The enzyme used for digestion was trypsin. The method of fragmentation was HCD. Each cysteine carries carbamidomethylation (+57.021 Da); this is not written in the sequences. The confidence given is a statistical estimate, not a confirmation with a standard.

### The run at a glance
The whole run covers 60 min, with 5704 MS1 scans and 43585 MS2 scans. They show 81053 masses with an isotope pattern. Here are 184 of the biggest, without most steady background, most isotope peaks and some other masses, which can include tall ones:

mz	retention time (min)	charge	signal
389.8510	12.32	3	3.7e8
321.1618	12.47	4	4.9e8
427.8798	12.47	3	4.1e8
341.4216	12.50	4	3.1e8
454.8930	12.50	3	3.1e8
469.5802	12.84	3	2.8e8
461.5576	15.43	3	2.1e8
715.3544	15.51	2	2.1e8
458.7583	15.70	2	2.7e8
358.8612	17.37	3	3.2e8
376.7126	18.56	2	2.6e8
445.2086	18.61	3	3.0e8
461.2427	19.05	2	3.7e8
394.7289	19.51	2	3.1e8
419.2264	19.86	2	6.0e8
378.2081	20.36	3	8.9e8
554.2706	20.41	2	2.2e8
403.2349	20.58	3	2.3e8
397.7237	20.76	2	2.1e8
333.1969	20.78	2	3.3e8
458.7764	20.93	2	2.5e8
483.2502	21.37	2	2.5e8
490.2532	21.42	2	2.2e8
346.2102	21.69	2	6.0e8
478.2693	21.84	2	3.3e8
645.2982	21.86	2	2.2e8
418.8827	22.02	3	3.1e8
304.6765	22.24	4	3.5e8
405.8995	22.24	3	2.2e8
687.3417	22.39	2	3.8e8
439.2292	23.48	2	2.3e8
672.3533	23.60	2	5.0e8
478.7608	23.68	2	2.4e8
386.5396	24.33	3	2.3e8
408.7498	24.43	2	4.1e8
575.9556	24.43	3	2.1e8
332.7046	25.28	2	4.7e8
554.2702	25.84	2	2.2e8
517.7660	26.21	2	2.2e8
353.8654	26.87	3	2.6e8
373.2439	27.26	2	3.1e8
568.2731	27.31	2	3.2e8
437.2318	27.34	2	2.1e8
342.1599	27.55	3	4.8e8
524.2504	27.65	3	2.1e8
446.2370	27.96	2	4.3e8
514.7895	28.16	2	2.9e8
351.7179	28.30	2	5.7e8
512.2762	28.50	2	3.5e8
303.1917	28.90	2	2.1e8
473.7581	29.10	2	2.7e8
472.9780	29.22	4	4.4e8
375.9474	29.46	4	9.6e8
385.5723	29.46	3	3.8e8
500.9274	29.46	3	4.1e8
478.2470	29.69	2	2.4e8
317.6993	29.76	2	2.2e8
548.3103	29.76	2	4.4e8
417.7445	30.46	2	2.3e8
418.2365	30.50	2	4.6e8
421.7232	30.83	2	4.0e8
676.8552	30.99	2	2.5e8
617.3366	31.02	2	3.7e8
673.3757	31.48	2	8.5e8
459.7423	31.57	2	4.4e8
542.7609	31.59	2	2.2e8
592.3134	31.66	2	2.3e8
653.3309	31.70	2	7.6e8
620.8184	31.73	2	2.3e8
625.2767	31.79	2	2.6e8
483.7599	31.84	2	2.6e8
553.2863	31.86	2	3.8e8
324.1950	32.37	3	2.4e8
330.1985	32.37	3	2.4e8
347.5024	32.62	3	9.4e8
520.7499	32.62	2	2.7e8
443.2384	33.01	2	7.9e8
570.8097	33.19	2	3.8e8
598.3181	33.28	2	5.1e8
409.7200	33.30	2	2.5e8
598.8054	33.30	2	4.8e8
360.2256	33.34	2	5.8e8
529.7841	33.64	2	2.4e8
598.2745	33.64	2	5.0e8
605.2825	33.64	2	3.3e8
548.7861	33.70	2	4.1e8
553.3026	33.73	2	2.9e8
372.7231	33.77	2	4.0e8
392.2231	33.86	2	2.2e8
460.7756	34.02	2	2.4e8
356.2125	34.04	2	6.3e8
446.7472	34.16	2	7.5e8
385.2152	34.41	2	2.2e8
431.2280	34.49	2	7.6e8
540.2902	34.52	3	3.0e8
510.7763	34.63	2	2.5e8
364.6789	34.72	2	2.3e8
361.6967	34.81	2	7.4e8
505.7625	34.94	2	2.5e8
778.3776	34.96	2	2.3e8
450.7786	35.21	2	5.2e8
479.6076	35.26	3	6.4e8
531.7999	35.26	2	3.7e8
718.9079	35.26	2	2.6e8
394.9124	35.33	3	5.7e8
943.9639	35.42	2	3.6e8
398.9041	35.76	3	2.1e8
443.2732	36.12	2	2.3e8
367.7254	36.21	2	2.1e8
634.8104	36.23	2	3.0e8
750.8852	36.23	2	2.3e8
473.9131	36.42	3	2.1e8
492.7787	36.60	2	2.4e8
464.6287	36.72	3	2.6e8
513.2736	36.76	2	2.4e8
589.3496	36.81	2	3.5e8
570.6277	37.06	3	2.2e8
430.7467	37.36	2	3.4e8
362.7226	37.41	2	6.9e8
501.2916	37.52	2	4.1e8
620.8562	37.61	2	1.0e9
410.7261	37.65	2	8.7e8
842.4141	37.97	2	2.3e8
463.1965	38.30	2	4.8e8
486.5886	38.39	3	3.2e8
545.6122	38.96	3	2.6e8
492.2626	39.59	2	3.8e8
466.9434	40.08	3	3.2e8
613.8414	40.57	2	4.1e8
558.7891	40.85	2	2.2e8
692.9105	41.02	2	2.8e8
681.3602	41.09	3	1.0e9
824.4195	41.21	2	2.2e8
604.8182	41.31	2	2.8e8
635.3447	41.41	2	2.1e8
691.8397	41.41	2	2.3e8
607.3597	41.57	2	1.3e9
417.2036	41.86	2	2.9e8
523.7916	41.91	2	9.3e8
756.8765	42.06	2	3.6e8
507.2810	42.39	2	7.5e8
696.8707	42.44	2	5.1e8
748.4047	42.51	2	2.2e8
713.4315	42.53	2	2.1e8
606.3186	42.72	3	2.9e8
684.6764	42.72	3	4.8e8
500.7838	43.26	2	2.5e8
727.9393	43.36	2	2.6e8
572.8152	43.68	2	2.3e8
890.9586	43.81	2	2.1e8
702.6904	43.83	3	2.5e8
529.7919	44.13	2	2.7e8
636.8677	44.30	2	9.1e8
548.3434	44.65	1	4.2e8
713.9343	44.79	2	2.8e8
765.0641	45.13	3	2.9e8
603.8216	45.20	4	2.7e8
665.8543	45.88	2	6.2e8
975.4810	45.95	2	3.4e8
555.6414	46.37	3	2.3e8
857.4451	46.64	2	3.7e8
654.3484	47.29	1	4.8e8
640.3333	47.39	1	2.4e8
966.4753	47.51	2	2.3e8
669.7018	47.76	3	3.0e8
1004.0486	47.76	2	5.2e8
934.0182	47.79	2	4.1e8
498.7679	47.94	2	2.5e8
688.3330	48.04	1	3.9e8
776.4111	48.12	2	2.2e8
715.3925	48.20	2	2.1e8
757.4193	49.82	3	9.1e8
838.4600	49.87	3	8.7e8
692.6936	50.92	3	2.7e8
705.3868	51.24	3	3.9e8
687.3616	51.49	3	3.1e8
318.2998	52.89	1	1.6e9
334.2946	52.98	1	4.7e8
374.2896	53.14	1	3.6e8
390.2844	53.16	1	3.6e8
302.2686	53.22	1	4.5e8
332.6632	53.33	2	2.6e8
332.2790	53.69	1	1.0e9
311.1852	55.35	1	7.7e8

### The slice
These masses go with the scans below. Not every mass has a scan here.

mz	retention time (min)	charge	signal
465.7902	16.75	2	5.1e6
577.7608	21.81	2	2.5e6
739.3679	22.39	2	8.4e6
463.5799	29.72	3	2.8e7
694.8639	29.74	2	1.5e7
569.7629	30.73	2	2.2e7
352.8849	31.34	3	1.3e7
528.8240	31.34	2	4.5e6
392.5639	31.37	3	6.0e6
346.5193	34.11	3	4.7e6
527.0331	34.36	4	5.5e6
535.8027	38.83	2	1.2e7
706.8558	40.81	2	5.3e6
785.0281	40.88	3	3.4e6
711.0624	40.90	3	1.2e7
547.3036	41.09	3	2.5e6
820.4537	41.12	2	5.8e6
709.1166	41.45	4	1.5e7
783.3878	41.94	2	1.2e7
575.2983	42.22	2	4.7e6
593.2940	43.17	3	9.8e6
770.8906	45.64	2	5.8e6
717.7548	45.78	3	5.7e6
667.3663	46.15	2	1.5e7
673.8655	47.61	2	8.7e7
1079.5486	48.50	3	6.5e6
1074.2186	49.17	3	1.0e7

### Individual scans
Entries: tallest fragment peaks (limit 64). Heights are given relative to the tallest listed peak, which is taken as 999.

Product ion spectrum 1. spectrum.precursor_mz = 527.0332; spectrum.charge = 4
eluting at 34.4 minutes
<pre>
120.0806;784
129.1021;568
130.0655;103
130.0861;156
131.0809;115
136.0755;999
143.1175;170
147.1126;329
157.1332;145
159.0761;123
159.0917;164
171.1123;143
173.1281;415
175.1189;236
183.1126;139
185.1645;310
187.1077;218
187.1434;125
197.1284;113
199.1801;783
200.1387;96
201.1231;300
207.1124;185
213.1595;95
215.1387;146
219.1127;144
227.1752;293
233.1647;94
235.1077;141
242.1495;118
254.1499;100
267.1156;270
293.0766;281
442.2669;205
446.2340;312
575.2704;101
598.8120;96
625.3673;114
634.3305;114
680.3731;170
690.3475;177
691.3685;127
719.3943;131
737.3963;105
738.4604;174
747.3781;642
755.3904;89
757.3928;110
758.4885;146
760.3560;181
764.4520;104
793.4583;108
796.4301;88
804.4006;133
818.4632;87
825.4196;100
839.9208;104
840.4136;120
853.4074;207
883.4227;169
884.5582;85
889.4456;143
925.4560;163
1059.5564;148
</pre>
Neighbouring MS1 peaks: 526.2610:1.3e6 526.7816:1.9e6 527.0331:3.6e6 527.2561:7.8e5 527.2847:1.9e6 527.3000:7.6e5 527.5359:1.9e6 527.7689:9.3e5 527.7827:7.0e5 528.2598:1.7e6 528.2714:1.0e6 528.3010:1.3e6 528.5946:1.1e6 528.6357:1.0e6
Peaks accounted for:
m/z 175.1189: y1
m/z 446.2340: y4
m/z 889.4456: y7
m/z 1059.5564: y9
m/z 598.8120: y10²⁺
m/z 634.3305: y11²⁺
m/z 747.3781: y13²⁺
m/z 804.4006: y14²⁺
m/z 839.9208: y15²⁺
m/z 227.1752: b2
m/z 199.1801: a2
m/z 159.0917: imm(W)
Peptide: LILSANPEAHGLWKEPSSR - 99%

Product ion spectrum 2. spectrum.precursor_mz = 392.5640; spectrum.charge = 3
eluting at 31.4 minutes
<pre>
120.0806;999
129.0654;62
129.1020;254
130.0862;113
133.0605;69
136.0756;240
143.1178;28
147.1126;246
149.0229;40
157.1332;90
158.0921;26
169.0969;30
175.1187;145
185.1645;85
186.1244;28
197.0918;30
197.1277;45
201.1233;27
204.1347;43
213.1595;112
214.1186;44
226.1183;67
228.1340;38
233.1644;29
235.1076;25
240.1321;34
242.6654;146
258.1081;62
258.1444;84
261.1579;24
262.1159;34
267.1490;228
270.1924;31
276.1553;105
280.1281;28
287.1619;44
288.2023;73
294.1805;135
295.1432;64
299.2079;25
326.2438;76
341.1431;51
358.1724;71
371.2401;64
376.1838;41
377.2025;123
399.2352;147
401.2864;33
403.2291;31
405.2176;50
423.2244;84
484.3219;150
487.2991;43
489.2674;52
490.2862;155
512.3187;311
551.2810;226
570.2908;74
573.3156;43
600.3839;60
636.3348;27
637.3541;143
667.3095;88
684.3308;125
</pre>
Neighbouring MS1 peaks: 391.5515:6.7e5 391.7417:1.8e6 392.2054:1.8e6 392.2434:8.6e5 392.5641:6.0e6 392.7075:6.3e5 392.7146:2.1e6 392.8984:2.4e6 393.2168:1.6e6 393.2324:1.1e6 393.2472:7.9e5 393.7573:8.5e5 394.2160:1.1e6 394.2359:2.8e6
Peaks accounted for:
m/z 147.1126: y1
m/z 294.1805: y2
m/z 423.2244: y3
m/z 551.2810: y5
m/z 270.1924: b2
m/z 399.2352: b3
m/z 512.3187: b4
m/z 129.1020: y1-H2O
m/z 130.0862: y1-NH3
m/z 405.2176: y3-H2O
m/z 371.2401: a3
m/z 484.3219: a4
m/z 258.1081: int(GAE)
m/z 120.0806: imm(F)
Peptide: IREIIGAEFK - 99%

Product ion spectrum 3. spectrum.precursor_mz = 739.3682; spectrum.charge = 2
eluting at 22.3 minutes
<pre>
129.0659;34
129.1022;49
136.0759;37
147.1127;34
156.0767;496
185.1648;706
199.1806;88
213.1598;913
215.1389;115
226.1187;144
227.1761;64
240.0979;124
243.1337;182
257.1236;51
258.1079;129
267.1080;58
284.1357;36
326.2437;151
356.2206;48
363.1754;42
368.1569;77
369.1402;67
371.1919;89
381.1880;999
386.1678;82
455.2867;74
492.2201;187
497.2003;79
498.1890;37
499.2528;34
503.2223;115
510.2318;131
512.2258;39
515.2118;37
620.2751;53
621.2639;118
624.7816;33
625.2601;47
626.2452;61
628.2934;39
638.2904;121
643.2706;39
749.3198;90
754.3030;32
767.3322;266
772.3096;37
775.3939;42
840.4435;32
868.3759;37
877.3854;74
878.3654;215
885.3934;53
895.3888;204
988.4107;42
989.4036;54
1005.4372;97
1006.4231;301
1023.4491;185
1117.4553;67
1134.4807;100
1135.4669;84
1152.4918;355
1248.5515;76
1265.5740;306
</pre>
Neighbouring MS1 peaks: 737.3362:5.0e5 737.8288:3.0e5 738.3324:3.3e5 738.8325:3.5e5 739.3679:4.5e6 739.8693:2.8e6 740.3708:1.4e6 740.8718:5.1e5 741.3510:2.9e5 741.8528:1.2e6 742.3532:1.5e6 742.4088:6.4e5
Peaks accounted for:
m/z 156.0767: y1
m/z 284.1357: y2
m/z 381.1880: y3
m/z 510.2318: y4
m/z 638.2904: y5
m/z 767.3322: y6
m/z 895.3888: y7
m/z 1023.4491: y8
m/z 512.2258: y8²⁺
m/z 1152.4918: y9
m/z 1265.5740: y10
m/z 213.1598: b2
m/z 326.2437: b3
m/z 455.2867: b4
m/z 840.4435: b7
m/z 267.1080: y2-NH3
m/z 363.1754: y3-H2O
m/z 492.2201: y4-H2O
m/z 620.2751: y5-H2O
m/z 621.2639: y5-NH3
m/z 749.3198: y6-H2O
m/z 877.3854: y7-H2O
m/z 878.3654: y7-NH3
m/z 1005.4372: y8-H2O
m/z 1006.4231: y8-NH3
m/z 503.2223: y8-H2O²⁺
m/z 1134.4807: y9-H2O
m/z 1135.4669: y9-NH3
m/z 1248.5515: y10-NH3
m/z 624.7816: y10-NH3²⁺
m/z 185.1648: a2
m/z 199.1806: int(LL-CO)
m/z 215.1389: int(LE-CO)
m/z 226.1187: int(PQ)
m/z 227.1761: int(LL)
m/z 240.0979: int(EQ-H2O)
m/z 243.1337: int(LE)
m/z 257.1236: int(QQ)
m/z 258.1079: int(EQ)
m/z 356.2206: int(LLE)
m/z 368.1569: int(EQQ-H2O)
m/z 371.1919: int(LEQ)
m/z 386.1678: int(EQQ)
m/z 499.2528: int(LEQQ)
m/z 515.2118: int(EQQE)
Peptide: VLLEQQEQEPQH - 99%

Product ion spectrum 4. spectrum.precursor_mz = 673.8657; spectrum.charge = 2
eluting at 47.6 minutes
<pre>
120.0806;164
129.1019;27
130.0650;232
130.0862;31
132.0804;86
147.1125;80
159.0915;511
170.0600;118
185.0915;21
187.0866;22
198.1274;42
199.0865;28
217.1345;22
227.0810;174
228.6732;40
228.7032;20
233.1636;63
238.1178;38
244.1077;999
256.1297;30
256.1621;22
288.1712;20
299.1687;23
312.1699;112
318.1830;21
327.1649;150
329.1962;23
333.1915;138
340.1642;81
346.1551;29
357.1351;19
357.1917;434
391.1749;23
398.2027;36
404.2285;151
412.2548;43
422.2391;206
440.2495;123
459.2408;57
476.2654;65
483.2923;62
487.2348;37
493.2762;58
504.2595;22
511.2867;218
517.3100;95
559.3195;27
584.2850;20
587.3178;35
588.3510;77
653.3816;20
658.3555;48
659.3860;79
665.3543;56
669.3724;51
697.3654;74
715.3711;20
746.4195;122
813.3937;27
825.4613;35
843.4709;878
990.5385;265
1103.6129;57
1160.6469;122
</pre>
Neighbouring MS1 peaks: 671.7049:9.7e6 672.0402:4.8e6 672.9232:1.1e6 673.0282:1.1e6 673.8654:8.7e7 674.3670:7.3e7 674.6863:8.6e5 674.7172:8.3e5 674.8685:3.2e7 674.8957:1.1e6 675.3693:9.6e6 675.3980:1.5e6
Peaks accounted for:
m/z 147.1125: y1
m/z 333.1915: y2
m/z 404.2285: y3
m/z 517.3100: y4
m/z 588.3510: y5
m/z 659.3860: y6
m/z 746.4195: y7
m/z 843.4709: y8
m/z 422.2391: y8²⁺
m/z 990.5385: y9
m/z 1103.6129: y10
m/z 1160.6469: y11
m/z 244.1077: b2
m/z 357.1917: b3
m/z 504.2595: b4
m/z 129.1019: y1-H2O
m/z 130.0862: y1-NH3
m/z 825.4613: y8-H2O
m/z 329.1962: a3
m/z 476.2654: a4
m/z 665.3543: precursor-NH3²⁺
m/z 185.0915: int(PS)
m/z 238.1178: int(PSA-H2O)
m/z 256.1297: int(PSA)
m/z 318.1830: int(GLF)
m/z 327.1649: int(PSAA)
m/z 440.2495: int(PSAAL)
m/z 511.2867: int(PSAALA)
m/z 120.0806: imm(F)
m/z 159.0915: imm(W)
Peptide: WGLFPSAALAWK - 99%

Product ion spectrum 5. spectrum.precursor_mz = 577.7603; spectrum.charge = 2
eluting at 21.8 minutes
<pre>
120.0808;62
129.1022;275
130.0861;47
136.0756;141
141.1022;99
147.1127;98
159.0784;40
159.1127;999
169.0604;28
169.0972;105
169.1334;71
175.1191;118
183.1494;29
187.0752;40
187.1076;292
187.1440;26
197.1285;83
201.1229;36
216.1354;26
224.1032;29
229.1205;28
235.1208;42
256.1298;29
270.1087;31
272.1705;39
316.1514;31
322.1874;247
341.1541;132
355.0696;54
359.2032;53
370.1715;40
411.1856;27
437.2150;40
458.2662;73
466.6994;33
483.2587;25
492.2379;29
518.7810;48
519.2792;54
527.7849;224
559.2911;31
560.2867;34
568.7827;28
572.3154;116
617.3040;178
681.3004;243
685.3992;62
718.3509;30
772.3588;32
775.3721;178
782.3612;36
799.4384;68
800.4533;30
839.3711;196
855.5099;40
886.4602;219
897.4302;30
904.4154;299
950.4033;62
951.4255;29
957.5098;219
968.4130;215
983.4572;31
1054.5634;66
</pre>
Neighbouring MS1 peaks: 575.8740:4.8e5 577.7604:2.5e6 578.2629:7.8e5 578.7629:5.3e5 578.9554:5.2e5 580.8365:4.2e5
Peaks accounted for:
m/z 175.1191: y1
m/z 322.1874: y2
m/z 437.2150: y3
m/z 681.3004: y5
m/z 341.1541: y5²⁺
m/z 839.3711: y7
m/z 968.4130: y8
m/z 187.1076: b2
m/z 316.1514: b3
m/z 617.3040: y5-CH4SO
m/z 718.3509: y6-CH4SO
m/z 775.3721: y7-CH4SO
m/z 411.1856: y7-H2O²⁺
m/z 904.4154: y8-CH4SO
m/z 950.4033: y8-H2O
m/z 169.0972: b2-H2O
m/z 159.1127: a2
m/z 201.1229: int(VE-CO)
m/z 229.1205: int(VE)
m/z 256.1298: int(GTP)
m/z 120.0808: imm(F)
Peptide: SVEGTPM[Oxidation]DFR - 99%

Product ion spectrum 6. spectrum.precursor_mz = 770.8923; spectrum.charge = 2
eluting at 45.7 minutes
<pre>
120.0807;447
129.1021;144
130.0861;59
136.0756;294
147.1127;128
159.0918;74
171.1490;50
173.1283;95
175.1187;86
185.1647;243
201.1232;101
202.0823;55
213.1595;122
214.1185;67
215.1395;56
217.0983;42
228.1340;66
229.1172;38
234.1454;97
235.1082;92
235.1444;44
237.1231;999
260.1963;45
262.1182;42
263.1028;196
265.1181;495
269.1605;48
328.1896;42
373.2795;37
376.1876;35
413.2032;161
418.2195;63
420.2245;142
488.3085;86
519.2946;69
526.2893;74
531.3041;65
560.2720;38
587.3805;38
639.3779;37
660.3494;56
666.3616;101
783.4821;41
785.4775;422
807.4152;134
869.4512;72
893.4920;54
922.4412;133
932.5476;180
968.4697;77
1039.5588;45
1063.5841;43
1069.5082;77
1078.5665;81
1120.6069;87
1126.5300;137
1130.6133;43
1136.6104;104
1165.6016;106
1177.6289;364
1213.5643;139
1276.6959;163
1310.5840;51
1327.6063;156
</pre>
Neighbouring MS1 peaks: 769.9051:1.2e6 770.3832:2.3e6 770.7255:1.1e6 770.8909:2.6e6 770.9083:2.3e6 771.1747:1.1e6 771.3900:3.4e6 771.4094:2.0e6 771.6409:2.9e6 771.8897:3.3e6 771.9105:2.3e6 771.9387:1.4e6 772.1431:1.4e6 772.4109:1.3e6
Peaks accounted for:
m/z 175.1187: y1
m/z 418.2195: y3
m/z 531.3041: y4
m/z 660.3494: y5
m/z 807.4152: y6
m/z 922.4412: y7
m/z 1069.5082: y8
m/z 1126.5300: y9
m/z 1213.5643: y10
m/z 1327.6063: y11
m/z 213.1595: b2
m/z 1310.5840: y11-NH3
m/z 185.1647: a2
m/z 120.0807: imm(F)
m/z 159.0918: imm(W)
Peptide: VLNSGFDFELGWR at M+1 - 90%

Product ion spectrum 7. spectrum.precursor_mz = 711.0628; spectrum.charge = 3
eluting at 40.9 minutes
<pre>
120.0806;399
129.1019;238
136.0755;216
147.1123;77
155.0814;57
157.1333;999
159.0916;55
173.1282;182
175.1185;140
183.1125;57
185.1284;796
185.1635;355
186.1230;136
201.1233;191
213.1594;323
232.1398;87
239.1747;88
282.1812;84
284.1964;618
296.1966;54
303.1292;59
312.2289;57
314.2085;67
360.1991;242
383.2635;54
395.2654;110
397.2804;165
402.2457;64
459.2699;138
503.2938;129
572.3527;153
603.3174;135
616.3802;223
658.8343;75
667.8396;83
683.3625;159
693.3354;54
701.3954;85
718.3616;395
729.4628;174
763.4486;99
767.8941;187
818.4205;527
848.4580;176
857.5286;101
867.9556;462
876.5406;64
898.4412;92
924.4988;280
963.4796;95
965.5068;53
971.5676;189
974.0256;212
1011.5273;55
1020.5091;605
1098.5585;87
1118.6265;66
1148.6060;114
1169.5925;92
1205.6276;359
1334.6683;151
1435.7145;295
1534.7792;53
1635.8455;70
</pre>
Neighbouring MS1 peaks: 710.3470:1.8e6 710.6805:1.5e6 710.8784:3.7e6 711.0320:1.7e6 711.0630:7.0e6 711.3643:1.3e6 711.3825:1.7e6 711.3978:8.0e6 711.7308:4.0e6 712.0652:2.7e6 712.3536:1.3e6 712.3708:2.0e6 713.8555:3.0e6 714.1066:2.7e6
Peaks accounted for:
m/z 175.1185: y1
m/z 360.1991: y3
m/z 459.2699: y4
m/z 572.3527: y5
m/z 701.3954: y6
m/z 848.4580: y7
m/z 963.4796: y8
m/z 1020.5091: y9
m/z 1148.6060: y10
m/z 1205.6276: y11
m/z 603.3174: y11²⁺
m/z 1334.6683: y12
m/z 667.8396: y12²⁺
m/z 1435.7145: y13
m/z 718.3616: y13²⁺
m/z 1534.7792: y14
m/z 767.8941: y14²⁺
m/z 1635.8455: y15
m/z 818.4205: y15²⁺
m/z 867.9556: y16²⁺
m/z 924.4988: y17²⁺
m/z 974.0256: y18²⁺
m/z 185.1284: b2
m/z 284.1964: b3
m/z 397.2804: b4
m/z 658.8343: y12-H2O²⁺
m/z 965.5068: y18-NH3²⁺
m/z 157.1333: a2
m/z 173.1282: int(VT-CO)
m/z 183.1125: int(VT-H2O)
m/z 185.1635: int(IV-CO)
m/z 186.1230: int(GK)
m/z 201.1233: int(VT)
m/z 213.1594: int(IV)
m/z 296.1966: int(IVT-H2O)
m/z 312.2289: int(VIV)
m/z 314.2085: int(IVT)
m/z 120.0806: imm(F)
Peptide: AIVIVTVTEGKGDFELVGQR - 99%

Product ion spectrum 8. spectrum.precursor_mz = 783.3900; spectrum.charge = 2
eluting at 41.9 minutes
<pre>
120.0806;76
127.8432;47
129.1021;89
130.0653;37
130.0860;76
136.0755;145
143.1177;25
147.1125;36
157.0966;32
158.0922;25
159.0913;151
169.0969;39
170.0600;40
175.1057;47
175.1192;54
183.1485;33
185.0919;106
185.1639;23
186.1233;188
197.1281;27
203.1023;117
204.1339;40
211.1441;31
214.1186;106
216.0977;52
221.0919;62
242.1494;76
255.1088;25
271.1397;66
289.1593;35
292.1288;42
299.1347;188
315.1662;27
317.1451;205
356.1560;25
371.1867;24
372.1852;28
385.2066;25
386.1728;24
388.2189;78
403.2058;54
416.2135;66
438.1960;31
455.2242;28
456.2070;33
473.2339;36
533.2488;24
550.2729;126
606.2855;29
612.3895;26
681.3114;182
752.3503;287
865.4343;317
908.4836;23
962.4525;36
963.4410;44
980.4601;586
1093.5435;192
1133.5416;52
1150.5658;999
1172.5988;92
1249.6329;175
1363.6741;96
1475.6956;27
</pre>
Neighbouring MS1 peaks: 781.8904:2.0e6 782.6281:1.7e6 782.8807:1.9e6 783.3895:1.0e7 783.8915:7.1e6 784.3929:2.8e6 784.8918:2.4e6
Peaks accounted for:
m/z 175.1192: y1
m/z 289.1593: y2
m/z 403.2058: y3
m/z 550.2729: y4
m/z 681.3114: y5
m/z 752.3503: y6
m/z 865.4343: y7
m/z 980.4601: y8
m/z 1093.5435: y9
m/z 1150.5658: y10
m/z 1249.6329: y11
m/z 1363.6741: y12
m/z 203.1023: b2
m/z 317.1451: b3
m/z 416.2135: b4
m/z 473.2339: b5
m/z 158.0922: y1-NH3
m/z 533.2488: y4-NH3
m/z 962.4525: y8-H2O
m/z 963.4410: y8-NH3
m/z 1133.5416: y10-NH3
m/z 185.0919: b2-H2O
m/z 299.1347: b3-H2O
m/z 455.2242: b5-H2O
m/z 456.2070: b5-NH3
m/z 175.1057: a2
m/z 388.2189: a4
m/z 129.1021: int(VG-CO)
m/z 157.0966: int(VG)
m/z 186.1233: int(NV-CO)
m/z 214.1186: int(NV)
m/z 216.0977: int(TN)
m/z 271.1397: int(NVG)
m/z 315.1662: int(TNV)
m/z 372.1852: int(TNVG)
m/z 385.2066: int(VGID)
m/z 120.0806: imm(F)
Peptide: TTNVGIDLAMFNNR - 99%

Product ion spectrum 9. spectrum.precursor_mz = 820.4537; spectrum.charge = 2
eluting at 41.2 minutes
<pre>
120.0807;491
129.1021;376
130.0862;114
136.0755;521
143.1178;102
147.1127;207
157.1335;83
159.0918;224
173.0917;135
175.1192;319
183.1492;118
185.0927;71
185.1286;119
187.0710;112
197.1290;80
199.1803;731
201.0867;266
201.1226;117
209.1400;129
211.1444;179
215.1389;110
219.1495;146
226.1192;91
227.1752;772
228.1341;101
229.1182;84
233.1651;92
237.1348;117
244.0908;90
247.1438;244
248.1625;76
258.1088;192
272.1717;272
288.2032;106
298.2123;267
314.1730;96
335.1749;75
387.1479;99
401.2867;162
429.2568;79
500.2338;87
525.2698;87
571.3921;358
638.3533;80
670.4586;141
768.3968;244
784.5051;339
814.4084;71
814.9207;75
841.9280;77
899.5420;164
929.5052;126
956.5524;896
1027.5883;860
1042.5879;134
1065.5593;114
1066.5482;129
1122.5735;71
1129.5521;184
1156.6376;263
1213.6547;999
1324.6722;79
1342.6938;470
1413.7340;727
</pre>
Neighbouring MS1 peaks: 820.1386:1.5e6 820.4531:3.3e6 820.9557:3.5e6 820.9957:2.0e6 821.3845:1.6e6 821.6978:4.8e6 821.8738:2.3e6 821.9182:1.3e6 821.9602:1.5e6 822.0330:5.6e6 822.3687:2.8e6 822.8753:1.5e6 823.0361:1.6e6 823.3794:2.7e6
Peaks accounted for:
m/z 175.1192: y1
m/z 288.2032: y2
m/z 401.2867: y3
m/z 571.3921: y5
m/z 670.4586: y6
m/z 784.5051: y7
m/z 956.5524: y9
m/z 1027.5883: y10
m/z 1156.6376: y11
m/z 1213.6547: y12
m/z 1342.6938: y13
m/z 1413.7340: y14
m/z 227.1752: b2
m/z 298.2123: b3
m/z 199.1803: a2
m/z 157.1335: int(LA-CO)
m/z 173.0917: int(AE-CO)
m/z 185.1286: int(LA)
m/z 187.0710: int(EG)
m/z 201.0867: int(AE)
m/z 244.0908: int(AGD)
m/z 258.1088: int(AEG)
m/z 314.1730: int(LAE)
m/z 387.1479: int(AEGE)
Peptide: ILAEGEAGDNVGLLLR - 99%

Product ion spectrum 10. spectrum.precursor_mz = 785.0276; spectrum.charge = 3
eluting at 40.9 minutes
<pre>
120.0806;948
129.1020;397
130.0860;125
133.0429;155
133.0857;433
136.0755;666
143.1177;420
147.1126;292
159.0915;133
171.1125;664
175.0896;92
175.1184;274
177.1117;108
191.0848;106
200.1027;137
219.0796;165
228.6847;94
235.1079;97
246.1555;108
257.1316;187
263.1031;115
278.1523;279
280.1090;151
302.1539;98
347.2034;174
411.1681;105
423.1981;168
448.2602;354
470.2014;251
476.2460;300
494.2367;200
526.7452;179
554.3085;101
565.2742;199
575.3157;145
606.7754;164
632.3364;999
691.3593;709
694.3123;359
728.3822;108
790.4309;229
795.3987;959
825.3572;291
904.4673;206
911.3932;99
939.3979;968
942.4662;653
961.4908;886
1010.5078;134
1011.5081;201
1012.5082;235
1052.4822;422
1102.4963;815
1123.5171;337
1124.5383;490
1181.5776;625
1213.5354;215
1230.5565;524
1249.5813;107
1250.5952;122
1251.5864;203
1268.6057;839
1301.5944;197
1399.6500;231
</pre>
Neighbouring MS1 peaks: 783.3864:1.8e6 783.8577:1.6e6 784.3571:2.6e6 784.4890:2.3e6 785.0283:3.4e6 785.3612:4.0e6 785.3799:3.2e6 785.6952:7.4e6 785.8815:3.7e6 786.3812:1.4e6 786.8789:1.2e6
Peaks accounted for:
m/z 175.1184: y1
m/z 246.1555: y2
m/z 347.2034: y3
m/z 476.2460: y4
m/z 575.3157: y5
m/z 632.3364: y6
m/z 795.3987: y7
m/z 942.4662: y8
m/z 1102.4963: y9
m/z 1230.5565: y10
m/z 1301.5944: y11
m/z 423.1981: b4
m/z 494.2367: b5
m/z 565.2742: b6
m/z 694.3123: b7
m/z 825.3572: b8
m/z 939.3979: b9
m/z 470.2014: b9²⁺
m/z 1052.4822: b10
m/z 526.7452: b10²⁺
m/z 1123.5171: b11
m/z 1251.5864: b12
m/z 1213.5354: y10-NH3
m/z 606.7754: y10-H2O²⁺
m/z 200.1027: int(AQ)
m/z 120.0806: imm(F)
m/z 133.0429: imm(C(cam))
m/z 136.0755: imm(Y)
Peptide: ADVHAAEMNLAQCFYGVETAR - 99%

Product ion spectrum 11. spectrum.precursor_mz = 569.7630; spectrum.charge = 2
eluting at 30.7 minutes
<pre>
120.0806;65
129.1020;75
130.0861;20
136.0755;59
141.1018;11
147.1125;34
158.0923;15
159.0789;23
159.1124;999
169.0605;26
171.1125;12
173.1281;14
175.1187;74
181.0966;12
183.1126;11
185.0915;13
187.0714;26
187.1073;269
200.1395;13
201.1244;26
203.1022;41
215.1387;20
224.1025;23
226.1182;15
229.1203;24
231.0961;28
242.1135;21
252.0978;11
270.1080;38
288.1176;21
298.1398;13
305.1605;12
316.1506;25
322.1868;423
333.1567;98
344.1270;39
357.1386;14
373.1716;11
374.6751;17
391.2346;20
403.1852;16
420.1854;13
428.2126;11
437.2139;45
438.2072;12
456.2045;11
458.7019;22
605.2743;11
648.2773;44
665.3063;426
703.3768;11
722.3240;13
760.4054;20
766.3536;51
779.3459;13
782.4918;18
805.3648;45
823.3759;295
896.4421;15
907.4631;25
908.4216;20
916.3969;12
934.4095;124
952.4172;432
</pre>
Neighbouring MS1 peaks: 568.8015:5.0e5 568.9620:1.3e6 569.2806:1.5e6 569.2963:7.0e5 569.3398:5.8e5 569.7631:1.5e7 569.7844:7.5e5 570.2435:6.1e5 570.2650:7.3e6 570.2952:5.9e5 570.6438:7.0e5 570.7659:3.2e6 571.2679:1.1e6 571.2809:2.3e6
Against scan 5, the neutral mass is about 15.99 Da lighter. The peaks in common include scan 5's b2, b3, y1, y2 and y3. Shifted by that mass, divided by the ion's charge: that scan's y5 to 665.3063, y5²⁺ to 333.1567, y7 to 823.3759, y8 to 952.4172.
Peaks accounted for:
m/z 175.1187: y1
m/z 322.1868: y2
m/z 437.2139: y3
m/z 665.3063: y5
m/z 333.1567: y5²⁺
m/z 766.3536: y6
m/z 823.3759: y7
m/z 952.4172: y8
m/z 187.1073: b2
m/z 316.1506: b3
m/z 373.1716: b4
m/z 158.0923: y1-NH3
m/z 305.1605: y2-NH3
m/z 420.1854: y3-NH3
m/z 648.2773: y5-NH3
m/z 374.6751: y6-H2O²⁺
m/z 805.3648: y7-H2O
m/z 403.1852: y7-H2O²⁺
m/z 934.4095: y8-H2O
m/z 298.1398: b3-H2O
m/z 456.2045: b5-H2O
m/z 159.1124: a2
m/z 169.0605: int(EG-H2O)
m/z 187.0714: int(EG)
m/z 270.1080: int(EGT-H2O)
m/z 288.1176: int(EGT)
m/z 344.1270: int(PMD)
m/z 120.0806: imm(F)
Peptide: SVEGTPMDFR - 99%

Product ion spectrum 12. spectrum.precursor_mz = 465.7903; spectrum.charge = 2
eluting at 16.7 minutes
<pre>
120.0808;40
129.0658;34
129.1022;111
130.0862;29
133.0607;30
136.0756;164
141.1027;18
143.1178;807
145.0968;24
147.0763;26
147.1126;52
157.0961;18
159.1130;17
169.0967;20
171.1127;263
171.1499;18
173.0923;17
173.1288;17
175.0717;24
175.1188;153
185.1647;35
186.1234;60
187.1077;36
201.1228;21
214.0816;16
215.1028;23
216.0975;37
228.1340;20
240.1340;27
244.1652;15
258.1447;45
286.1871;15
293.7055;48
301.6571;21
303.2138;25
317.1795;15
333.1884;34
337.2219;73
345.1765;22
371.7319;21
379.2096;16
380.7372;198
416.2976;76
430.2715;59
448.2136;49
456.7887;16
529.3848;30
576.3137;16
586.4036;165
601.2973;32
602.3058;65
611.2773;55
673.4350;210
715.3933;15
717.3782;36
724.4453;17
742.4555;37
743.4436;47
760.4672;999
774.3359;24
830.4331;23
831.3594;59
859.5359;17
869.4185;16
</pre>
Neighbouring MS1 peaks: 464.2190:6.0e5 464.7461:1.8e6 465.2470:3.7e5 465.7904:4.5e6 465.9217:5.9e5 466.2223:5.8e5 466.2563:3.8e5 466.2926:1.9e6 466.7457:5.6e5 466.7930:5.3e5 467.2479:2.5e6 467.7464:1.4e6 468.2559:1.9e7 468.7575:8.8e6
Peaks accounted for:
m/z 175.1188: y1
m/z 303.2138: y2
m/z 416.2976: y3
m/z 529.3848: y4
m/z 586.4036: y5
m/z 293.7055: y5²⁺
m/z 673.4350: y6
m/z 337.2219: y6²⁺
m/z 760.4672: y7
m/z 380.7372: y7²⁺
m/z 859.5359: y8
m/z 430.2715: y8²⁺
m/z 171.1127: b2
m/z 258.1447: b3
m/z 345.1765: b4
m/z 286.1871: y2-NH3
m/z 742.4555: y7-H2O
m/z 743.4436: y7-NH3
m/z 371.7319: y7-H2O²⁺
m/z 240.1340: b3-H2O
m/z 143.1178: a2
m/z 317.1795: a4
m/z 456.7887: precursor-H2O²⁺
m/z 147.0763: int(SS-CO)
m/z 159.1130: int(VS-CO)
m/z 169.0967: int(VS-H2O)
m/z 175.0717: int(SS)
m/z 187.1077: int(VS)
Peptide: AVSSGIIKR - 99%

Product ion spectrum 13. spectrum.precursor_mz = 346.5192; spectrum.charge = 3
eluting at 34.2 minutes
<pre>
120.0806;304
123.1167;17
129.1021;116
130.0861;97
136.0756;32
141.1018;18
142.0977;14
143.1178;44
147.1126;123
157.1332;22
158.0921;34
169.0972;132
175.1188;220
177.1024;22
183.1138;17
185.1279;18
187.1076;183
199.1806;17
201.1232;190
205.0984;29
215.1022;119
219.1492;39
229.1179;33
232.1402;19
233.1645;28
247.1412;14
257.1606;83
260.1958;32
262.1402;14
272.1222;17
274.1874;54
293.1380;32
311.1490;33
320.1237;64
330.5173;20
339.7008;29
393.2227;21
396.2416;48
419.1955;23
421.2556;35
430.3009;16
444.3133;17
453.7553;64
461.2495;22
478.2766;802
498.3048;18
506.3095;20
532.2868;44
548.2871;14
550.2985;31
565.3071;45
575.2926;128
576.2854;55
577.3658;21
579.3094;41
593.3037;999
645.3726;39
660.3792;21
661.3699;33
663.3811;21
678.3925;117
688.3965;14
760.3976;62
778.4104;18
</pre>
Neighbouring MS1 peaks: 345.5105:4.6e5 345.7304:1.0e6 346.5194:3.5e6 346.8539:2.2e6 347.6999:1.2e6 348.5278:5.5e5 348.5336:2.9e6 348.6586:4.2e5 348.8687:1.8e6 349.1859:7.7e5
Peaks accounted for:
m/z 147.1126: y1
m/z 262.1402: y2
m/z 565.3071: y4
m/z 678.3925: y5
m/z 339.7008: y5²⁺
m/z 396.2416: y6²⁺
m/z 453.7553: y7²⁺
m/z 129.1021: y1-H2O
m/z 130.0861: y1-NH3
m/z 548.2871: y4-NH3
m/z 660.3792: y5-H2O
m/z 661.3699: y5-NH3
m/z 120.0806: imm(F)
Peptide: MDLIRFDK - 99%

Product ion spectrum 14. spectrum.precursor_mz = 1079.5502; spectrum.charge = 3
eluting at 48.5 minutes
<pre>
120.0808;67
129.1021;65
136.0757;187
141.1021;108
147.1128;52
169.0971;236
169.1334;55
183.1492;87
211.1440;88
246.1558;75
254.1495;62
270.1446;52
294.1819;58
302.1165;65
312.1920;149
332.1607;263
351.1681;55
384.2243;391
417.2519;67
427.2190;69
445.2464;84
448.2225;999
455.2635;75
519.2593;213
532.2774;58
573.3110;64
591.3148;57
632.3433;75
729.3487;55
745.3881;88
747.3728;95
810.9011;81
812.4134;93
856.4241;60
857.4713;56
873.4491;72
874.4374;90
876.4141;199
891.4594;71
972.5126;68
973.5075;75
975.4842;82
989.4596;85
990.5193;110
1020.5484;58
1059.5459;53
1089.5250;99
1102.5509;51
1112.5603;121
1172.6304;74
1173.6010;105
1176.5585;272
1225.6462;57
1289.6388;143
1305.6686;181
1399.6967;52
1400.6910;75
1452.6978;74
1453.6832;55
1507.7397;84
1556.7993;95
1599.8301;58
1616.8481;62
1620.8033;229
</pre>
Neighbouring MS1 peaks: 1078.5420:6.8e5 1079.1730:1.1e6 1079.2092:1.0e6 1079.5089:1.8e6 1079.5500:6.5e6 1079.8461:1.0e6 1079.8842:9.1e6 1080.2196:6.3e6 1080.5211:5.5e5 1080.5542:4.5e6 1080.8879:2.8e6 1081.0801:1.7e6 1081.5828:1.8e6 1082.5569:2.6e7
Peaks accounted for:
m/z 147.1128: y1
m/z 351.1681: y3
m/z 448.2225: y4
m/z 519.2593: y5
m/z 632.3433: y6
m/z 747.3728: y7
m/z 876.4141: y8
m/z 975.4842: y9
m/z 1089.5250: y10
m/z 1176.5585: y11
m/z 1289.6388: y12
m/z 1452.6978: y13
m/z 1620.8033: y15
m/z 810.9011: y15²⁺
m/z 1173.6010: y22²⁺
m/z 591.3148: b6
m/z 891.4594: b9
m/z 990.5193: b10
m/z 1305.6686: b13
m/z 1616.8481: b16
m/z 129.1021: y1-H2O
m/z 384.2243: y4-CH4SO
m/z 455.2635: y5-CH4SO
m/z 812.4134: y8-CH4SO
m/z 1112.5603: y11-CH4SO
m/z 1225.6462: y12-CH4SO
m/z 1556.7993: y15-CH4SO
m/z 873.4491: b9-H2O
m/z 874.4374: b9-NH3
m/z 972.5126: b10-H2O
m/z 973.5075: b10-NH3
m/z 1059.5459: b11-H2O
m/z 1172.6304: b12-H2O
m/z 1599.8301: b16-NH3
m/z 141.1021: int(PA-CO)
m/z 169.0971: int(PA)
m/z 183.1492: int(PL-CO)
m/z 211.1440: int(PL)
m/z 270.1446: int(TPA)
m/z 294.1819: int(PLT-H2O)
m/z 302.1165: int(PGM[Oxidation])
m/z 312.1920: int(PLT)
m/z 332.1607: int(PAY)
m/z 427.2190: int(DPLT)
m/z 445.2464: int(PAYI)
m/z 532.2774: int(PAYIS)
m/z 136.0757: imm(Y)
Peptide: GYGSLLNSVVSIDPLTPAYISNVEDLAPGM[Oxidation]K - 98%

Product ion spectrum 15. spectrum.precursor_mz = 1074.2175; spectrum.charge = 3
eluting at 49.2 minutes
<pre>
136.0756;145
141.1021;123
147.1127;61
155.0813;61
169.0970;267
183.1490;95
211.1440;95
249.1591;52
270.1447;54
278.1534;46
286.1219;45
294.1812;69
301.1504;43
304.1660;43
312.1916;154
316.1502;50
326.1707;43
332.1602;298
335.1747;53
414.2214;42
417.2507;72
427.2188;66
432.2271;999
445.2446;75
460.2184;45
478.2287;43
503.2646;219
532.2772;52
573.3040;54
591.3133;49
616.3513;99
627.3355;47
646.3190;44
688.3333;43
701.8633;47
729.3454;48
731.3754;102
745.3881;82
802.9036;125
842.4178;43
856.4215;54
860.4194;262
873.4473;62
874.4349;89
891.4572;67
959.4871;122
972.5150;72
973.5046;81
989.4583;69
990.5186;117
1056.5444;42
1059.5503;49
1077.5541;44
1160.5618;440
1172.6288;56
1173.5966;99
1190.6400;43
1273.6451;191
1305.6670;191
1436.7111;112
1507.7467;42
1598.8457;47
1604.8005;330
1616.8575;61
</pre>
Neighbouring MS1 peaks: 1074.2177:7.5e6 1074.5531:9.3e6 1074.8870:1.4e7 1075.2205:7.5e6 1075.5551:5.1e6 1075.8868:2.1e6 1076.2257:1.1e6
Compared with scan 14, this peptide measures about 16.00 Da lighter. Shared peaks include that scan's b6, b9, b10, b13, b16 and y1. Moved by the same mass: scan 14's y3 to 335.1747, y4 to 432.2271, y5 to 503.2646, y6 to 616.3513, y7 to 731.3754.
Peaks accounted for:
m/z 147.1127: y1
m/z 278.1534: y2
m/z 335.1747: y3
m/z 432.2271: y4
m/z 503.2646: y5
m/z 616.3513: y6
m/z 731.3754: y7
m/z 860.4194: y8
m/z 959.4871: y9
m/z 1160.5618: y11
m/z 1273.6451: y12
m/z 1436.7111: y13
m/z 1507.7467: y14
m/z 1604.8005: y15
m/z 802.9036: y15²⁺
m/z 478.2287: b5
m/z 591.3133: b6
m/z 891.4572: b9
m/z 990.5186: b10
m/z 1077.5541: b11
m/z 1190.6400: b12
m/z 1305.6670: b13
m/z 1616.8575: b16
m/z 460.2184: b5-H2O
m/z 573.3040: b6-H2O
m/z 688.3333: b7-NH3
m/z 873.4473: b9-H2O
m/z 874.4349: b9-NH3
m/z 972.5150: b10-H2O
m/z 973.5046: b10-NH3
m/z 1059.5503: b11-H2O
m/z 1172.6288: b12-H2O
m/z 1598.8457: b16-H2O
m/z 141.1021: int(PA-CO)
m/z 155.0813: int(PG)
m/z 169.0970: int(PA)
m/z 183.1490: int(PL-CO)
m/z 211.1440: int(PL)
m/z 270.1447: int(TPA)
m/z 286.1219: int(PGM)
m/z 294.1812: int(PLT-H2O)
m/z 301.1504: int(NSV)
m/z 312.1916: int(PLT)
m/z 316.1502: int(SID)
m/z 326.1707: int(IDP)
m/z 332.1602: int(PAY)
m/z 427.2188: int(DPLT)
m/z 445.2446: int(PAYI)
m/z 532.2772: int(PAYIS)
m/z 646.3190: int(PAYISN)
m/z 136.0756: imm(Y)
Peptide: GYGSLLNSVVSIDPLTPAYISNVEDLAPGMK - 99%

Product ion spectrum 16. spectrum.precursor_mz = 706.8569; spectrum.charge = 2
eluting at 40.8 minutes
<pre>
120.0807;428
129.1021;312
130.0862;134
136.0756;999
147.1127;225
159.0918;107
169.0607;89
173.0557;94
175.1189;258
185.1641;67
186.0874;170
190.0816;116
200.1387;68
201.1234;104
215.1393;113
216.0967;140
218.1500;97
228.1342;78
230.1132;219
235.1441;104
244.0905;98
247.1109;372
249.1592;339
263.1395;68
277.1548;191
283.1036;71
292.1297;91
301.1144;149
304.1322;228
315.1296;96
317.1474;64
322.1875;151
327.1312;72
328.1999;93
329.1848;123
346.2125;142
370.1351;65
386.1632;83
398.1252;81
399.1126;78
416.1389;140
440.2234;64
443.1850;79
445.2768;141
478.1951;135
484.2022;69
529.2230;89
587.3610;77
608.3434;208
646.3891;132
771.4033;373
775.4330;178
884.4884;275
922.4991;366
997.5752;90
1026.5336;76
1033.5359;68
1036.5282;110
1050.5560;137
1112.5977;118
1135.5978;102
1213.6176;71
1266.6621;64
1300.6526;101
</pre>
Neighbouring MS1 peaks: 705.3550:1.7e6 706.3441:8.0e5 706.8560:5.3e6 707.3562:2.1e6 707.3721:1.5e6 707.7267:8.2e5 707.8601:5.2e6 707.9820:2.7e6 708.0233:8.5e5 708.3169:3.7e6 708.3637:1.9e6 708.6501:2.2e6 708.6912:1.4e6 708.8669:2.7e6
Peaks accounted for:
m/z 147.1127: y1
m/z 218.1500: y2
m/z 346.2125: y3
m/z 445.2768: y4
m/z 608.3434: y5
m/z 771.4033: y6
m/z 884.4884: y7
m/z 997.5752: y8
m/z 1112.5977: y9
m/z 173.0557: b2
m/z 301.1144: b3
m/z 416.1389: b4
m/z 529.2230: b5
m/z 129.1021: y1-H2O
m/z 130.0862: y1-NH3
m/z 200.1387: y2-H2O
m/z 201.1234: y2-NH3
m/z 328.1999: y3-H2O
m/z 329.1848: y3-NH3
m/z 283.1036: b3-H2O
m/z 399.1126: b4-NH3
m/z 136.0756: imm(Y)
Peptide: N[Deamidated]GQDLLYYVQAK - 99%

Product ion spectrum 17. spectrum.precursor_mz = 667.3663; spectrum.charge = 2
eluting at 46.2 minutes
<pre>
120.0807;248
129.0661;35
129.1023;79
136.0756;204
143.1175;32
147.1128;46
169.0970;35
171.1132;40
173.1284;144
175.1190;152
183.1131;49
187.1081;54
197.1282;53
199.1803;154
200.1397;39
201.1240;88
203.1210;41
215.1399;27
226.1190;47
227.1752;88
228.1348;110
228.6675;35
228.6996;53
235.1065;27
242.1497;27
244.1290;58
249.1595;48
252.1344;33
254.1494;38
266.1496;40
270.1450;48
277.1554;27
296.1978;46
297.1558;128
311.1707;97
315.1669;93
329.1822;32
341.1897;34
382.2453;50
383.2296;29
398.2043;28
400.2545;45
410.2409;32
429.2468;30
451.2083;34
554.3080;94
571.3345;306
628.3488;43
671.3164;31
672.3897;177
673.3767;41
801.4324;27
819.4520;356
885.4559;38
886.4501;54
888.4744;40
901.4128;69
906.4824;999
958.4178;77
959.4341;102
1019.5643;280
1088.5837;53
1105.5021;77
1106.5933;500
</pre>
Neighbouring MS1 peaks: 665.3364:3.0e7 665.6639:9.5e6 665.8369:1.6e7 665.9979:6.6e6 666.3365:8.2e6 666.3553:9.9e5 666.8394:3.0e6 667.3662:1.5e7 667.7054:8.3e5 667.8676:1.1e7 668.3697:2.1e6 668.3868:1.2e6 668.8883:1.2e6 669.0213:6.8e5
Peaks accounted for:
m/z 175.1190: y1
m/z 571.3345: y4
m/z 672.3897: y5
m/z 819.4520: y6
m/z 906.4824: y7
m/z 1019.5643: y8
m/z 1106.5933: y9
m/z 129.0661: b2
m/z 228.1348: b3
m/z 315.1669: b4
m/z 554.3080: y4-NH3
m/z 801.4324: y6-H2O
m/z 888.4744: y7-H2O
m/z 1088.5837: y9-H2O
m/z 297.1558: b4-H2O
m/z 410.2409: b5-H2O
m/z 200.1397: a3
m/z 169.0970: int(VS-H2O)
m/z 173.1284: int(SL-CO)
m/z 183.1131: int(SL-H2O)
m/z 187.1081: int(VS)
m/z 201.1240: int(SL)
m/z 226.1190: int(GVS-H2O)
m/z 235.1065: int(SF)
m/z 244.1290: int(GVS)
m/z 120.0807: imm(F)
Peptide: AGVSLSFTPWLR - 99%

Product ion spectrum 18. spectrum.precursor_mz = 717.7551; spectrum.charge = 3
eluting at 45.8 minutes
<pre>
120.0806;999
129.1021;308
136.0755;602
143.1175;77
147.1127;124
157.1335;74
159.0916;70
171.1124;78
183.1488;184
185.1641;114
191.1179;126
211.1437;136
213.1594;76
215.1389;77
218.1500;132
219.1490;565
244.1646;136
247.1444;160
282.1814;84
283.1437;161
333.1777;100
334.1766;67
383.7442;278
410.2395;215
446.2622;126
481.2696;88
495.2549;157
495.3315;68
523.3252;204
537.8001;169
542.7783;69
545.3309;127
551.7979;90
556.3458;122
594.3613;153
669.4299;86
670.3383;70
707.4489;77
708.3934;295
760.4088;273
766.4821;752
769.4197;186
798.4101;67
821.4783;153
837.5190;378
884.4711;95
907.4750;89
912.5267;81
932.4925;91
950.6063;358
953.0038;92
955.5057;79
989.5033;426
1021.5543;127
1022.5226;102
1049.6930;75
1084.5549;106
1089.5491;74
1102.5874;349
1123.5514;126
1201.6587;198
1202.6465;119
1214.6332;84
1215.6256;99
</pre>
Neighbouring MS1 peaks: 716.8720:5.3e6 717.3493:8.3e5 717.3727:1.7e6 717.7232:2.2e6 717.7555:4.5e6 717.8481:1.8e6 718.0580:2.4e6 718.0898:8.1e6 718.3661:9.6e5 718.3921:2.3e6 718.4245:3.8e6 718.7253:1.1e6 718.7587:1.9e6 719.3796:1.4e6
Peaks accounted for:
m/z 147.1127: y1
m/z 244.1646: y2
m/z 556.3458: y5
m/z 669.4299: y6
m/z 766.4821: y7
m/z 383.7442: y7²⁺
m/z 837.5190: y8
m/z 950.6063: y9
m/z 171.1124: b2
m/z 769.4197: b8
m/z 989.5033: b10
m/z 495.2549: b10²⁺
m/z 1102.5874: b11
m/z 551.7979: b11²⁺
m/z 1201.6587: b12
m/z 129.1021: y1-H2O
m/z 143.1175: a2
m/z 282.1814: int(IAP)
m/z 334.1766: int(YGL)
m/z 410.2395: int(PLAQ)
m/z 523.3252: int(PLAQL)
m/z 136.0755: imm(Y)
Peptide: IGDKAQGVYGLVIAPLAQLPK - 99%

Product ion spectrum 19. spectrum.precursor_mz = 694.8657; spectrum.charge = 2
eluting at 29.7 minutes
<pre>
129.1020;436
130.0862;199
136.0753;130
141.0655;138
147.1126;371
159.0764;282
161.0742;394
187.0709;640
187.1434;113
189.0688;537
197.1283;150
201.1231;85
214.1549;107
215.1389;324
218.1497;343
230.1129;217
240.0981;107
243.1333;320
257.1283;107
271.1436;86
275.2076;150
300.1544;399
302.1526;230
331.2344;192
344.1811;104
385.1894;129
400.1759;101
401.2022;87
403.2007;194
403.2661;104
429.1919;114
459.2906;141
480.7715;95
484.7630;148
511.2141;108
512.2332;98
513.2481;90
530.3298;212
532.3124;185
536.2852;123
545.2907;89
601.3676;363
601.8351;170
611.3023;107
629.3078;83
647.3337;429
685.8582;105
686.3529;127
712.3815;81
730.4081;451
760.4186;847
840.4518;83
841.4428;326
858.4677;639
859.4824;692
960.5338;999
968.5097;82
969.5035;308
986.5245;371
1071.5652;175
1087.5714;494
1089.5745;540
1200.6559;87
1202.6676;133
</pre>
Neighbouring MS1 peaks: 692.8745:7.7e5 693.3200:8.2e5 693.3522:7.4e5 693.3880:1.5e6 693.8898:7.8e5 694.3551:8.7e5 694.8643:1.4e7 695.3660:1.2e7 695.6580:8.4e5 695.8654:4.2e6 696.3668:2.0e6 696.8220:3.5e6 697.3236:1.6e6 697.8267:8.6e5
Peaks accounted for:
m/z 147.1126: y1
m/z 275.2076: y2
m/z 403.2661: y3
m/z 532.3124: y4
m/z 647.3337: y5
m/z 760.4186: y6
m/z 859.4824: y7
m/z 960.5338: y8
m/z 480.7715: y8²⁺
m/z 1089.5745: y9
m/z 545.2907: y9²⁺
m/z 1202.6676: y10
m/z 601.8351: y10²⁺
m/z 187.0709: b2
m/z 300.1544: b3
m/z 429.1919: b4
m/z 629.3078: b6
m/z 129.1020: y1-H2O
m/z 130.0862: y1-NH3
m/z 1071.5652: y9-H2O
m/z 536.2852: y9-H2O²⁺
m/z 512.2332: b5-H2O
m/z 611.3023: b6-H2O
m/z 159.0764: a2
m/z 401.2022: a4
m/z 685.8582: precursor-H2O²⁺
m/z 686.3529: precursor-NH3²⁺
m/z 201.1231: int(TV)
m/z 215.1389: int(EL-CO)
m/z 243.1333: int(EL)
m/z 344.1811: int(LET)
Peptide: GELETVLDEQKK - 99%

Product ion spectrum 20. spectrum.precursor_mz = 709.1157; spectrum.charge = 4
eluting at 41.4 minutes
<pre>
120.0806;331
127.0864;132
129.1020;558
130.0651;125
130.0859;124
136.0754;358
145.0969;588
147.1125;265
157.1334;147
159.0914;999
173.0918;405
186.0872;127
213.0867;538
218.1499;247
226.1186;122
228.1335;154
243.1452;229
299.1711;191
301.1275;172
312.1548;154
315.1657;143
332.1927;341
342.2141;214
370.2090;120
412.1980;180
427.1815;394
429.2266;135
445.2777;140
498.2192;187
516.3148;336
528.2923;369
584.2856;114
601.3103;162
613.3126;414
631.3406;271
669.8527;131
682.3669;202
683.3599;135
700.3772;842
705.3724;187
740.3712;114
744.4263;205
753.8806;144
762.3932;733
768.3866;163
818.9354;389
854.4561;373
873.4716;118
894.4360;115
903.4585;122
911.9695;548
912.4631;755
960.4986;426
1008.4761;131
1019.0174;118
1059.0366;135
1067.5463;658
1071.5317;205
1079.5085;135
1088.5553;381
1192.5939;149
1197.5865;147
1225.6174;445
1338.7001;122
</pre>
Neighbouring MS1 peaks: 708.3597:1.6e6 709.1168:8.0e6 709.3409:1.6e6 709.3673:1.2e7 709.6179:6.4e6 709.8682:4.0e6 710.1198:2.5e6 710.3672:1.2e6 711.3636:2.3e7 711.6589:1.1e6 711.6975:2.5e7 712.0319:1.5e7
Peaks accounted for:
m/z 147.1125: y1
m/z 218.1499: y2
m/z 332.1927: y3
m/z 445.2777: y4
m/z 516.3148: y5
m/z 631.3406: y6
m/z 744.4263: y7
m/z 873.4716: y8
m/z 960.4986: y9
m/z 1088.5553: y10
m/z 1225.6174: y11
m/z 613.3126: y11²⁺
m/z 1338.7001: y12
m/z 669.8527: y12²⁺
m/z 705.3724: y13²⁺
m/z 762.3932: y14²⁺
m/z 818.9354: y15²⁺
m/z 854.4561: y16²⁺
m/z 911.9695: y17²⁺
m/z 1019.0174: y19²⁺
m/z 1067.5463: y20²⁺
m/z 173.0918: b2
m/z 601.3103: b5
m/z 700.3772: b6
m/z 912.4631: b8
m/z 1197.5865: b11
m/z 129.1020: y1-H2O
m/z 130.0859: y1-NH3
m/z 315.1657: y3-NH3
m/z 1071.5317: y10-NH3
m/z 753.8806: y14-NH3²⁺
m/z 903.4585: y17-NH3²⁺
m/z 1059.0366: y20-NH3²⁺
m/z 584.2856: b5-NH3
m/z 682.3669: b6-H2O
m/z 145.0969: a2
m/z 186.0872: int(NA)
m/z 213.0867: int(PD)
m/z 228.1335: int(IN)
m/z 243.1452: int(NK)
m/z 299.1711: int(AIN)
m/z 301.1275: int(WN)
m/z 312.1548: int(VPD)
m/z 342.2141: int(NKV)
m/z 370.2090: int(AINA)
m/z 427.1815: int(PDVD)
m/z 429.2266: int(WNK)
m/z 498.2192: int(PDVDA)
m/z 528.2923: int(WNKV)
m/z 159.0914: imm(W)
Peptide: ATWNKVPDVDAINALHQSELDALNAK - 50%; or ATWNKVPDVDAINALHQSELDAINAK - 50%

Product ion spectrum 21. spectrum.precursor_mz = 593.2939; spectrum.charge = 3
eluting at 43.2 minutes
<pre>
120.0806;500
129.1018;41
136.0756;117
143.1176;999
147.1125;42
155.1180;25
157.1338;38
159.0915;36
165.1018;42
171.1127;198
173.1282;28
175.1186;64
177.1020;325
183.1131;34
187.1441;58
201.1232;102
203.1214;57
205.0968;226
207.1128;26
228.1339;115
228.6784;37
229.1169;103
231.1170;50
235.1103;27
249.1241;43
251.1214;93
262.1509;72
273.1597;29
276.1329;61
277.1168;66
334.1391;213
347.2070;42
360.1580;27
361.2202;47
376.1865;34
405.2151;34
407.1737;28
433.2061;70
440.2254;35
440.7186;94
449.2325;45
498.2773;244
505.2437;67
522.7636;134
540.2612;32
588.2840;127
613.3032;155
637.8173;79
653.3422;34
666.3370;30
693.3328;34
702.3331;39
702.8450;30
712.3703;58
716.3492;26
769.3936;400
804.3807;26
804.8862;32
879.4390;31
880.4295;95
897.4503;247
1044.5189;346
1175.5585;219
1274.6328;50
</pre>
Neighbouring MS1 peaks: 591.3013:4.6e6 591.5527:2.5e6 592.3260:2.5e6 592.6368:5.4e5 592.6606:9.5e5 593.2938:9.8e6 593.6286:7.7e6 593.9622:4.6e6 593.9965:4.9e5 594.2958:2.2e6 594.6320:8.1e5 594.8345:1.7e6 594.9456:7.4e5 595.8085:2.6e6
Peaks accounted for:
m/z 175.1186: y1
m/z 262.1509: y2
m/z 361.2202: y3
m/z 498.2773: y4
m/z 613.3032: y5
m/z 712.3703: y6
m/z 769.3936: y7
m/z 897.4503: y8
m/z 449.2325: y8²⁺
m/z 1044.5189: y9
m/z 522.7636: y9²⁺
m/z 1175.5585: y10
m/z 588.2840: y10²⁺
m/z 1274.6328: y11
m/z 637.8173: y11²⁺
m/z 702.3331: y12²⁺
m/z 804.3807: y14²⁺
m/z 171.1127: b2
m/z 228.1339: b3
m/z 879.4390: y8-H2O
m/z 880.4295: y8-NH3
m/z 440.2254: y8-H2O²⁺
m/z 440.7186: y8-NH3²⁺
m/z 693.3328: y12-H2O²⁺
m/z 716.3492: b7-H2O
m/z 143.1176: a2
m/z 177.1020: int(GF-CO)
m/z 201.1232: int(EV-CO)
m/z 203.1214: int(VM-CO)
m/z 205.0968: int(GF)
m/z 229.1169: int(EV)
m/z 231.1170: int(VM)
m/z 249.1241: int(FE-CO)
m/z 276.1329: int(FQ)
m/z 277.1168: int(FE)
m/z 334.1391: int(GFE)
m/z 360.1580: int(EVM)
m/z 376.1865: int(FEV)
m/z 407.1737: int(MFQ)
m/z 433.2061: int(GFEV)
m/z 120.0806: imm(F)
m/z 804.8862: y14²⁺ isotope
Peptide: GIGFEVMFQGVDHVSR - 99%

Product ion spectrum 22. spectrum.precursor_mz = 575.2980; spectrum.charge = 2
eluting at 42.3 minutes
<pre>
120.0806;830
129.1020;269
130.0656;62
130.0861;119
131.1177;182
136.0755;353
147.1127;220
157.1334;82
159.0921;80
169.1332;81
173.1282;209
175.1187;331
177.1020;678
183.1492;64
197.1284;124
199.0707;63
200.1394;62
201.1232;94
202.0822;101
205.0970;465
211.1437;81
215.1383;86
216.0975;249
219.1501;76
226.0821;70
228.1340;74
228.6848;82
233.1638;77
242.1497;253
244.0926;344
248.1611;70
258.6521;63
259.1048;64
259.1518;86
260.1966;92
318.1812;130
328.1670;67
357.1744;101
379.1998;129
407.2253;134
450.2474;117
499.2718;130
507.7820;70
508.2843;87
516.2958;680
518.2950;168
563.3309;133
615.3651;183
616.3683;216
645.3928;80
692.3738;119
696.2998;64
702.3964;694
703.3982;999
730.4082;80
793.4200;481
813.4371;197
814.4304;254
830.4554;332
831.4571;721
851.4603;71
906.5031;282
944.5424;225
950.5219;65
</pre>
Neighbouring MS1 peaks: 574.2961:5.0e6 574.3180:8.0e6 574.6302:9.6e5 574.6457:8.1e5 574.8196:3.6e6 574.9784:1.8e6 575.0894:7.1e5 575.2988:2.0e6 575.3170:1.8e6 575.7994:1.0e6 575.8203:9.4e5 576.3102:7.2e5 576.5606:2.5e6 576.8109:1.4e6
Peaks accounted for:
m/z 175.1187: y1
m/z 450.2474: y4
m/z 563.3309: y5
m/z 692.3738: y6
m/z 793.4200: y7
m/z 906.5031: y8
m/z 244.0926: b2
m/z 357.1744: b3
m/z 226.0821: b2-H2O
m/z 216.0975: a2
m/z 120.0806: imm(F)
Peptide: NEITELFAGR - 99%

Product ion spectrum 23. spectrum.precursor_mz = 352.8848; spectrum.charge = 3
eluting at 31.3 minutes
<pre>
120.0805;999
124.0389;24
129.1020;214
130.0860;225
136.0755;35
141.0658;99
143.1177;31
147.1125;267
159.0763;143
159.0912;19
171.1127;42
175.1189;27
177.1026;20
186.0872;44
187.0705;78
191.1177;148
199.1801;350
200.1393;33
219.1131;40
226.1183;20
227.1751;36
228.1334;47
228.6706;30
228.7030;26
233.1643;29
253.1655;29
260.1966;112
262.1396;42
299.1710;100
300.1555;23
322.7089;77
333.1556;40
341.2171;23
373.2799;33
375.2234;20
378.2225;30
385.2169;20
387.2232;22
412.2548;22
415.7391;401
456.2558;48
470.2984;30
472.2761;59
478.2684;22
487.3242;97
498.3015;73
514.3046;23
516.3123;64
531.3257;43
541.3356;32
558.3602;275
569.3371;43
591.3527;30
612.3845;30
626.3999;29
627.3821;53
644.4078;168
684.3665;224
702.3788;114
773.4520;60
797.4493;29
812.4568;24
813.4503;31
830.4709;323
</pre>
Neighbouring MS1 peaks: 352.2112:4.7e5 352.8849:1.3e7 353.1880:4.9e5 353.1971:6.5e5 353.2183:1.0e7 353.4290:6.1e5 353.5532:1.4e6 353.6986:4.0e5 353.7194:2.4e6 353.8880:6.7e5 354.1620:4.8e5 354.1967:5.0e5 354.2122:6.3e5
Peaks accounted for:
m/z 147.1125: y1
m/z 262.1396: y2
m/z 375.2234: y3
m/z 531.3257: y4
m/z 644.4078: y5
m/z 322.7089: y5²⁺
m/z 773.4520: y6
m/z 830.4709: y7
m/z 415.7391: y7²⁺
m/z 227.1751: b2
m/z 129.1020: y1-H2O
m/z 130.0860: y1-NH3
m/z 627.3821: y5-NH3
m/z 378.2225: y6-H2O²⁺
m/z 812.4568: y7-H2O
m/z 813.4503: y7-NH3
m/z 199.1801: a2
m/z 300.1555: int(IGE)
m/z 385.2169: int(RLN[Deamidated])
m/z 456.2558: int(GELR)
m/z 498.3015: int(LRLN[Deamidated])
Peptide: LIGELRLN[Deamidated]K - 99%

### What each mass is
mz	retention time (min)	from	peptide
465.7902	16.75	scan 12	AVSSGIIKR
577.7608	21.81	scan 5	SVEGTPM[Oxidation]DFR
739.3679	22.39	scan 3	VLLEQQEQEPQH
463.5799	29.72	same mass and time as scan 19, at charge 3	GELETVLDEQKK
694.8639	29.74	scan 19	GELETVLDEQKK
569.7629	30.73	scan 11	SVEGTPMDFR
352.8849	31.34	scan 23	LIGELRLN[Deamidated]K
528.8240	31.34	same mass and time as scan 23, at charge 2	LIGELRLN[Deamidated]K
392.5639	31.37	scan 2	IREIIGAEFK
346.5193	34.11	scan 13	MDLIRFDK
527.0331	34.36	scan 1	LILSANPEAHGLWKEPSSR
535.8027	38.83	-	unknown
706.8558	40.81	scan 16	N[Deamidated]GQDLLYYVQAK
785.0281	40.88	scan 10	ADVHAAEMNLAQCFYGVETAR
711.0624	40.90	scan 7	AIVIVTVTEGKGDFELVGQR
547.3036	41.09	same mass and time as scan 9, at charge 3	ILAEGEAGDNVGLLLR
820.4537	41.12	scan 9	ILAEGEAGDNVGLLLR
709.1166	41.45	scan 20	ATWNKVPDVDAINALHQSELDALNAK (I or L uncertain)
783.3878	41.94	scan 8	TTNVGIDLAMFNNR
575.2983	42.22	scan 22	NEITELFAGR
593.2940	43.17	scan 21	GIGFEVMFQGVDHVSR
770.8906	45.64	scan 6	VLNSGFDFELGWR at M+1
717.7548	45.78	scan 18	IGDKAQGVYGLVIAPLAQLPK
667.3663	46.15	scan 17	AGVSLSFTPWLR
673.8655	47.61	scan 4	WGLFPSAALAWK
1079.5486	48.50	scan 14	GYGSLLNSVVSIDPLTPAYISNVEDLAPGM[Oxidation]K
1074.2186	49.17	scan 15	GYGSLLNSVVSIDPLTPAYISNVEDLAPGMK